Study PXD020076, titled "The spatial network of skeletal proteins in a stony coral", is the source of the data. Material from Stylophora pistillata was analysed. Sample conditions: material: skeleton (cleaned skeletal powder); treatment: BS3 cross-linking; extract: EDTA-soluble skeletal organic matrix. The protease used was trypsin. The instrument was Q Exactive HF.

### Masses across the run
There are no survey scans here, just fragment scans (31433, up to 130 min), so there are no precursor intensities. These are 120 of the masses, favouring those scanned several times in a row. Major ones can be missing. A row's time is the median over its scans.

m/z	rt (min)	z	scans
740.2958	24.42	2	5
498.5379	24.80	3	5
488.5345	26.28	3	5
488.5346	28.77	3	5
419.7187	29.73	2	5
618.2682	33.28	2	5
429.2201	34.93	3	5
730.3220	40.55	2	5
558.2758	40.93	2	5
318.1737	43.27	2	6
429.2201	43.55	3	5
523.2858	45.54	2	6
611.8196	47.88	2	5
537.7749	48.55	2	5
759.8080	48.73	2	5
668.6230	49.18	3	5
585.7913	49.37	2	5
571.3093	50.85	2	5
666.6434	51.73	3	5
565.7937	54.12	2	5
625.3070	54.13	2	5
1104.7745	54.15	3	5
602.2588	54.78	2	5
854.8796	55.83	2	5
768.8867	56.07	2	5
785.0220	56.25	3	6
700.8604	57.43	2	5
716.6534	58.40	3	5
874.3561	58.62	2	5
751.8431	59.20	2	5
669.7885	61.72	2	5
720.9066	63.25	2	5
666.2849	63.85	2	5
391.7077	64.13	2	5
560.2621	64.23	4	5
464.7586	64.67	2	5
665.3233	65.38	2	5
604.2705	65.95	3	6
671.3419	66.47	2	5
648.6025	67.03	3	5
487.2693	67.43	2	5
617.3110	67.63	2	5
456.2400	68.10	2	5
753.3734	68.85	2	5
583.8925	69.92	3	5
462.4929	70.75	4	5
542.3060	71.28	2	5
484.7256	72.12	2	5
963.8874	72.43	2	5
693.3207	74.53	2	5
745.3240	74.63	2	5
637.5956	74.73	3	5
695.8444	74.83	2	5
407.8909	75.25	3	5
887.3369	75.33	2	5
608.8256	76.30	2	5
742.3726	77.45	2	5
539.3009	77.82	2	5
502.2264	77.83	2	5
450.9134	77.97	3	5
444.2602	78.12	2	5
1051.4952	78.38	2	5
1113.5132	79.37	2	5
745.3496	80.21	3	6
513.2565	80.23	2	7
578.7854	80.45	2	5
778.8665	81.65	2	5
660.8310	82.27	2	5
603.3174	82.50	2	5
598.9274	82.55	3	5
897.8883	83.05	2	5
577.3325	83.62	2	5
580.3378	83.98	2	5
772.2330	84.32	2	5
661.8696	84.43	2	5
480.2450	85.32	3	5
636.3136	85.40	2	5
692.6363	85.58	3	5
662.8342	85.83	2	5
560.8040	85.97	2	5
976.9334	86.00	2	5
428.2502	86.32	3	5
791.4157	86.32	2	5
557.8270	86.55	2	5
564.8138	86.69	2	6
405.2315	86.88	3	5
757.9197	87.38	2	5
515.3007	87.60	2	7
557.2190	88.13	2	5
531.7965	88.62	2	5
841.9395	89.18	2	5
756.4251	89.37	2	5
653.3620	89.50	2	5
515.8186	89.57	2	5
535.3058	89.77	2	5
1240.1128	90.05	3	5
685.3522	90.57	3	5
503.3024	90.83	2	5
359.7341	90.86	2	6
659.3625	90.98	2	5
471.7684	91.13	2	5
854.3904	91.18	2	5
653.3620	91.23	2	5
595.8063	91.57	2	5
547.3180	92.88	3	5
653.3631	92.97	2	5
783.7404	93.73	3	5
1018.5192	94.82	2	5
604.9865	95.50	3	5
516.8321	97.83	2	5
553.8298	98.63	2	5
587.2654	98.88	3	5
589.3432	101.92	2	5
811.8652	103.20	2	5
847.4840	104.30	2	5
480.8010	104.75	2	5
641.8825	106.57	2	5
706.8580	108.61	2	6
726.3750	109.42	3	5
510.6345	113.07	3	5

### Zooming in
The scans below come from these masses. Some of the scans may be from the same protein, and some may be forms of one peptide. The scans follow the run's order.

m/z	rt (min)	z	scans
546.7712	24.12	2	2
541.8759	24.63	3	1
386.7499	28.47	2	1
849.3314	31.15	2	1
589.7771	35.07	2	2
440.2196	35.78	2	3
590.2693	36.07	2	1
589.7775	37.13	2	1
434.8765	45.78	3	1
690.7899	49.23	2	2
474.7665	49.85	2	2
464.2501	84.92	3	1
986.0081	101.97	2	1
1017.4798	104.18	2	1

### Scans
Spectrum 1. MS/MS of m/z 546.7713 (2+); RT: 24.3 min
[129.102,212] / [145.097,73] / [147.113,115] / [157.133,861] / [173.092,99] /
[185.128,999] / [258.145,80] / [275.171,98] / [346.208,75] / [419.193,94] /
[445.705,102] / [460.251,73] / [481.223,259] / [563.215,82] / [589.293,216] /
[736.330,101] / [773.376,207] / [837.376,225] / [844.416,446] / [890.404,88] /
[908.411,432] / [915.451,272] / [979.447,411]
Peak labels: {"y1": 147.113, "y2": 275.171, "y3": 346.208, "y4": 460.251, "y5": 589.293, "y6": 736.330, "y7": 837.376, "y7 2+": 419.193, "y8": 908.411, "y9": 979.447, "b2": 185.128, "y1-H2O": 129.102, "y2-NH3": 258.145, "y7-CH4SO": 773.376, "y8-CH4SO": 844.416, "y8-H2O": 890.404, "y8-H2O 2+": 445.705, "y9-CH4SO": 915.451, "y9-H2O 2+": 481.223, "a2": 157.133, "internal-AT-CO": 145.097, "internal-AT": 173.092}
Sequence: IAATM[Oxidation]ENAQK [0.99]

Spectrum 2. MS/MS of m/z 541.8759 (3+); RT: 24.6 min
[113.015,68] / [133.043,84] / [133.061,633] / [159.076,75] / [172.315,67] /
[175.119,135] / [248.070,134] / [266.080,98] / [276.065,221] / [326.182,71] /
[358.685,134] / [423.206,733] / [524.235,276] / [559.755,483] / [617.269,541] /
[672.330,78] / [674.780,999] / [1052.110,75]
Peak labels: {"y1": 175.119, "y6 2+": 358.685, "y7 2+": 423.206, "y9 2+": 524.235, "y10 2+": 559.755, "y11 2+": 617.269, "y12 2+": 674.780, "b2": 276.065, "y3-NH3": 326.182, "a2": 248.070, "internal-AS": 159.076, "immonium C(cam)": 133.043}
Sequence: DC[Carbamidomethyl]DDASDERGC[Carbamidomethyl]PAR [0.99]

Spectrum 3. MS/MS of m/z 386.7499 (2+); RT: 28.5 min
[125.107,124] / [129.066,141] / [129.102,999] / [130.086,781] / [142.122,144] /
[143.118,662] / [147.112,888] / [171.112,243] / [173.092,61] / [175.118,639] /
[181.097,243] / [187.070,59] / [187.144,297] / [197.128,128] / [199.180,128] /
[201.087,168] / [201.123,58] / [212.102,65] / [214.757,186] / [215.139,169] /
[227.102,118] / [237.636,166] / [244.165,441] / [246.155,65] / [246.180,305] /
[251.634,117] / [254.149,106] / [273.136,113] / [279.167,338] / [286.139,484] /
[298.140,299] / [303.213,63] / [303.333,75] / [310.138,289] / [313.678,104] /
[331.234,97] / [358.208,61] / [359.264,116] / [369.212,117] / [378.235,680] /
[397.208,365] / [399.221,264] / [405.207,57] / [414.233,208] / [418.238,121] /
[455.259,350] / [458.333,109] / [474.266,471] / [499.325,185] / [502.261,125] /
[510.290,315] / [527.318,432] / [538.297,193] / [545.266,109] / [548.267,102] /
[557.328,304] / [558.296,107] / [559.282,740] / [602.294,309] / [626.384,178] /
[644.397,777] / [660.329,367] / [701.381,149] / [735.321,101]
Peak labels: {"y1": 147.112, "y2": 246.180, "y3": 359.264, "y4": 458.333, "y6": 644.397, "b4": 414.233, "b5": 527.318, "b6": 626.384, "y1-H2O": 129.102, "y1-NH3": 130.086, "b3-NH3": 298.140, "b4-NH3": 397.208, "b5-NH3": 510.290, "a5": 499.325, "precursor-NH3 2+": 378.235, "internal-GEV": 286.139, "internal-GEVL": 399.221}
Sequence: KGEVLVK [0.98]

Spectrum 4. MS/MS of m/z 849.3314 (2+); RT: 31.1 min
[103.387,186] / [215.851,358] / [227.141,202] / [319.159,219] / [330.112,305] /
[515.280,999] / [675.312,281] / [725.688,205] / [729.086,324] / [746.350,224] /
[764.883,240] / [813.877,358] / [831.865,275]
Peak labels: {"y3": 319.159, "y5": 515.280, "y6": 675.312, "y7": 746.350, "b3-H2O": 330.112}
Sequence: EAM[Oxidation]DC[Carbamidomethyl]NTNAC[Carbamidomethyl]PVDGK [0.90]

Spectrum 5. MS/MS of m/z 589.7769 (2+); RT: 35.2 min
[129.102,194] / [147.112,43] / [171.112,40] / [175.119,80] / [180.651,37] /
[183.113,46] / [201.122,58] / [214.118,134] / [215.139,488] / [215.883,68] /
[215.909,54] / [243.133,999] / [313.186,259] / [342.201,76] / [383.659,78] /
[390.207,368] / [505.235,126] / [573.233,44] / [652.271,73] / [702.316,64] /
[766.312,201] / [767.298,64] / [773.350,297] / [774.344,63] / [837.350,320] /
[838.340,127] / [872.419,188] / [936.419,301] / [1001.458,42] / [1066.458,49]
Peak labels: {"y1": 175.119, "y4": 390.207, "y5": 505.235, "y6": 652.271, "y7": 766.312, "y7 2+": 383.659, "y8": 837.350, "y9": 936.419, "b2": 243.133, "b3": 342.201, "y7-CH4SO": 702.316, "y8-CH4SO": 773.350, "y9-CH4SO": 872.419, "y10-CH4SO": 1001.458, "a2": 215.139, "internal-VA": 171.112}
Sequence: IEVANM[Oxidation]DGTGR [0.99]

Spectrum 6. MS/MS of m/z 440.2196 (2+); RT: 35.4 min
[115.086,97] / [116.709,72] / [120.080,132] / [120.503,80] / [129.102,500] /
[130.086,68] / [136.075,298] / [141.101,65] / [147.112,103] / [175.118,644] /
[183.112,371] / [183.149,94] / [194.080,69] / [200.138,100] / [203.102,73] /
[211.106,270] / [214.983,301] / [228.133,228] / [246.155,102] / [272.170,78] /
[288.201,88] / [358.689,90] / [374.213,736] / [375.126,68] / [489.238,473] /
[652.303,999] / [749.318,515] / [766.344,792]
Peak labels: {"y1": 175.118, "y2": 246.155, "y3": 374.213, "y4": 489.238, "y5": 652.303, "y6": 766.344, "b2": 228.133, "y6-NH3": 749.318, "b2-NH3": 211.106, "a2": 200.138, "immonium Y": 136.075}
Sequence: LNYDQAR [0.99]

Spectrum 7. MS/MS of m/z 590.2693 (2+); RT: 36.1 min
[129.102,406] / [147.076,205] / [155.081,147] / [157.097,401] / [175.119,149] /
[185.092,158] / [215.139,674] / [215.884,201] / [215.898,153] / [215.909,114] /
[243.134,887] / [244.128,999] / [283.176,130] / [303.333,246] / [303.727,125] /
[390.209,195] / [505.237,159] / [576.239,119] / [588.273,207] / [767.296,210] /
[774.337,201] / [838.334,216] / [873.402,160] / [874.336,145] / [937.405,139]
Against scan 5, the neutral mass is about 0.98 Da heavier. The peaks in common include that scan's b2, y1, y4 and y5. Moved by the same mass: that scan's y7 to 767.296, y8 to 838.334, y9 to 937.405.
Peak labels: {"y1": 175.119, "y4": 390.209, "y5": 505.237, "y7": 767.296, "y8": 838.334, "y9": 937.405, "b2": 243.134, "y6-CH4SO": 588.273, "y8-CH4SO": 774.337, "y9-CH4SO": 873.402, "a2": 215.139}
Sequence: IEVAN[Deamidated]M[Oxidation]DGTGR [0.99]

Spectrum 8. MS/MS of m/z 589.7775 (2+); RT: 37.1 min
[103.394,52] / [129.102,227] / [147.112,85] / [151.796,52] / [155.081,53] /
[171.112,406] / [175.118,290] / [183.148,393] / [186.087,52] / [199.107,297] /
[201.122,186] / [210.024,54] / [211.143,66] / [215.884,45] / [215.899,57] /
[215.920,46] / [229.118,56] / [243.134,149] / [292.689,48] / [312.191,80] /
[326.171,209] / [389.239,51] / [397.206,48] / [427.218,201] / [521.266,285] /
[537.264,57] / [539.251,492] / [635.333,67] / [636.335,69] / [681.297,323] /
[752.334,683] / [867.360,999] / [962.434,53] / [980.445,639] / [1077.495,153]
Peak labels: {"y1": 175.118, "y5": 521.266, "y6": 681.297, "y7": 752.334, "y8": 867.360, "y9": 980.445, "y10": 1077.495, "y10 2+": 539.251, "b2": 199.107, "b3": 312.191, "b4": 427.218, "y9-H2O": 962.434, "a2": 171.112, "internal-PL-CO": 183.148, "internal-LD-CO": 201.122, "internal-PL": 211.143, "internal-LD": 229.118, "internal-PLD": 326.171, "internal-PLDA": 397.206}
Sequence: TPLDAC[Carbamidomethyl]GTTSR [0.99]

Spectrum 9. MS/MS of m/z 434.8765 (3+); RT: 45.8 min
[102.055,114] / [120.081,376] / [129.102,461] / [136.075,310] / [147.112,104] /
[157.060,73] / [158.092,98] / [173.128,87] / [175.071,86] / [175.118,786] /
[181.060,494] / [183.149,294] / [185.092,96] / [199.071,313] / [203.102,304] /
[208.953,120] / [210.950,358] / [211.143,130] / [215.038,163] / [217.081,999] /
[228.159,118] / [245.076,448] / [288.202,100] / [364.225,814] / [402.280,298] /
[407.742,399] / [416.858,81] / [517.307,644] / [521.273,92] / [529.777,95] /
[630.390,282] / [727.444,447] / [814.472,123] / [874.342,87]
Peak labels: {"y1": 175.118, "y3": 402.280, "y4": 517.307, "y5": 630.390, "y6": 727.444, "y6 2+": 364.225, "y7": 814.472, "y7 2+": 407.742, "y9 2+": 529.777, "b2": 245.076, "y1-NH3": 158.092, "a2": 217.081, "internal-PI-CO": 183.149, "internal-SP": 185.092, "internal-PI": 211.143, "immonium E": 102.055}
Sequence: DEEDSPIDKVR [0.99]

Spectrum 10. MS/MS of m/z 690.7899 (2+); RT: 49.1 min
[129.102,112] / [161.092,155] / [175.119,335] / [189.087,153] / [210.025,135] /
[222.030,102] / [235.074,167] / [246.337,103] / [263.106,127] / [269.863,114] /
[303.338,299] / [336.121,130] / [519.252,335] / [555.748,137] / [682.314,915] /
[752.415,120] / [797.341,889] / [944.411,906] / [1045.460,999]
Peak labels: {"y1": 175.119, "y4": 519.252, "y5": 682.314, "y6": 797.341, "y7": 944.411, "y8": 1045.460, "b2": 189.087, "b3": 336.121, "a2": 161.092, "internal-SM[Oxidation]": 235.074}
Sequence: TSM[Oxidation]TFDYSQER [0.99]

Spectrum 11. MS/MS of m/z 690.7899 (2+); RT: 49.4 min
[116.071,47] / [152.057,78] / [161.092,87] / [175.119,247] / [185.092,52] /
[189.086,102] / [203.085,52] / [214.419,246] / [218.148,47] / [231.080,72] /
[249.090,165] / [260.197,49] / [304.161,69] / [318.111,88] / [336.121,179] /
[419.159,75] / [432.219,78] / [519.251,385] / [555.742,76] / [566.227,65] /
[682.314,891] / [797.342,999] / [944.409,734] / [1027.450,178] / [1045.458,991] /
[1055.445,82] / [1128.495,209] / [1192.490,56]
The same precursor as scan 10 and at about the same time. Shared peaks include that scan's b2, b3, y1, y4, y5, y6, y7 and y8.
Peak labels: {"y1": 175.119, "y2": 304.161, "y3": 432.219, "y4": 519.251, "y5": 682.314, "y6": 797.342, "y7": 944.409, "y8": 1045.458, "y9": 1192.490, "b2": 189.086, "b3": 336.121, "y8-H2O": 1027.450, "y9-CH4SO": 1128.495, "b3-H2O": 318.111, "b4-H2O": 419.159, "b5-H2O": 566.227, "a2": 161.092, "internal-M[Oxidation]T-H2O": 231.080, "internal-M[Oxidation]T": 249.090}
Sequence: TSM[Oxidation]TFDYSQER [0.99]

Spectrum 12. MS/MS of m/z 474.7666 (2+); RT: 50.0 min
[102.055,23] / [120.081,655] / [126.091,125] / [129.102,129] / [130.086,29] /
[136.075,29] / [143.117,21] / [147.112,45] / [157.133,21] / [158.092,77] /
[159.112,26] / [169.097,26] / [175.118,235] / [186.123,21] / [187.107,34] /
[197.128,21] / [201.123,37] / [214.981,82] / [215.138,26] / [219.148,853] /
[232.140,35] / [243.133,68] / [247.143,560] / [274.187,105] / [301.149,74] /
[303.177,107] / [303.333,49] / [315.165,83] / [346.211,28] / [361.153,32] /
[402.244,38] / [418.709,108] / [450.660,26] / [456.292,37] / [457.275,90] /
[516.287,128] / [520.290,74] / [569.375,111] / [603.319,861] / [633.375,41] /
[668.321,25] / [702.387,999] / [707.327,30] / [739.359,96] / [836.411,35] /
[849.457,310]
Peak labels: {"y1": 175.118, "y2": 232.140, "y3": 303.177, "y4": 402.244, "y5": 516.287, "y6": 603.319, "y7": 702.387, "y8": 849.457, "b2": 247.143, "b3": 346.211, "y1-NH3": 158.092, "a2": 219.148, "internal-VS-CO": 159.112, "internal-VS-H2O": 169.097, "internal-VS": 187.107, "internal-VSN": 301.149, "immonium F": 120.081}
Sequence: VFVSNVAGR [0.99]

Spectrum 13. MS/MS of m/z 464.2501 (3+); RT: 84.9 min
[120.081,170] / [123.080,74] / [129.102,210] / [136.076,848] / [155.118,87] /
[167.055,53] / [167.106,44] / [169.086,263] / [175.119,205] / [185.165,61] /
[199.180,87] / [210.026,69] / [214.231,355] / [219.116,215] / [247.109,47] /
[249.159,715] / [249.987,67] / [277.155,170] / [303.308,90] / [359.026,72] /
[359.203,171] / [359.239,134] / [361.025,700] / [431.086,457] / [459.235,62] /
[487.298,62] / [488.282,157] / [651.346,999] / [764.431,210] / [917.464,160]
Peak labels: {"y1": 175.119, "y3": 359.203, "y4": 487.298, "y8": 917.464, "y8 2+": 459.235, "b2": 247.109, "a2": 219.116}
Sequence: M[Oxidation]VLISDDLKSPR as its M+1 isotope [0.60]

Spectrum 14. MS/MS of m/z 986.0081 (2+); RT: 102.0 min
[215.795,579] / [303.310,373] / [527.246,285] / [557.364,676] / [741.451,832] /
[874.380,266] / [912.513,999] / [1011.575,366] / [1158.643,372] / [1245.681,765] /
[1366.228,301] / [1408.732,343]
Peak labels: {"y5": 557.364, "y7": 741.451, "y9": 912.513, "y10": 1011.575, "y11": 1158.643, "y12": 1245.681, "y13": 1408.732}
Sequence: SSSSTLYSFVGNPSPVTIK [0.90]

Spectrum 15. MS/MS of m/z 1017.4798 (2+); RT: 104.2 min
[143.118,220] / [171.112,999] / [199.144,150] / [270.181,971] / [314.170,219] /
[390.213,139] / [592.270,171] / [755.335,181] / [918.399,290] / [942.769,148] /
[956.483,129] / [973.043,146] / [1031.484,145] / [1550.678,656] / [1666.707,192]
Peak labels: {"y3": 390.213, "y5": 592.270, "y6": 755.335, "y7": 918.399, "y8": 1031.484, "y13": 1550.678, "b2": 171.112, "b3": 270.181, "a2": 143.118, "internal-VV": 199.144, "internal-VVD": 314.170}
Sequence: AVVVDPSDGYLYYSDWGK [0.90]

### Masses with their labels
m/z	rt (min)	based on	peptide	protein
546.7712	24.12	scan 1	IAATM[Oxidation]ENAQK	malE
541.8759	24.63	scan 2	DC[Carbamidomethyl]DDASDERGC[Carbamidomethyl]PAR	Lrp1
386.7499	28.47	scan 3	KGEVLVK	Lrp1
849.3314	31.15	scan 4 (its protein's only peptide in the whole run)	EAM[Oxidation]DC[Carbamidomethyl]NTNAC[Carbamidomethyl]PVDGK	HMCN1 (rests on one peptide)
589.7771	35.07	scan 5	IEVANM[Oxidation]DGTGR	Lrp1
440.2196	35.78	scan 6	LNYDQAR	CLSTN2
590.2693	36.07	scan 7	IEVAN[Deamidated]M[Oxidation]DGTGR	Lrp1
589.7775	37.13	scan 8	TPLDAC[Carbamidomethyl]GTTSR	NCAM2
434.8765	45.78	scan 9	DEEDSPIDKVR	CLSTN2
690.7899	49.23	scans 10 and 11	TSM[Oxidation]TFDYSQER	Lrp1
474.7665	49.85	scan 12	VFVSNVAGR	NCAM2
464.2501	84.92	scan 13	M[Oxidation]VLISDDLKSPR as its M+1 isotope (uncertain)	Lrp1, if the peptide is right
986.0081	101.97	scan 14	SSSSTLYSFVGNPSPVTIK	NCAM2
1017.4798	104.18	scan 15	AVVVDPSDGYLYYSDWGK	Lrp1

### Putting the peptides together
- Scans 2, 3, 5, 7, 10, 11 and 15: 5 peptides of Prolow-density lipoprotein receptor-related protein 1 (Lrp1, A0A2B4SF45). These scans cover residues 726-732, 803-813, 2419-2429, 3012-3029 and 3408-3421 of its 4278 residues. Scan 13 may belong here too.
- Scans 6 and 9: 2 peptides of Calsyntenin-2 (CLSTN2, A0A2B4S5H8). These scans cover residues 86-92 and 742-752 of its 993 residues.
- Scans 8, 12 and 14: 3 peptides of Neural cell adhesion molecule 2 (NCAM2, A0A2B4S6C7). These scans cover residues 231-249, 494-502 and 584-594 of its 887 residues.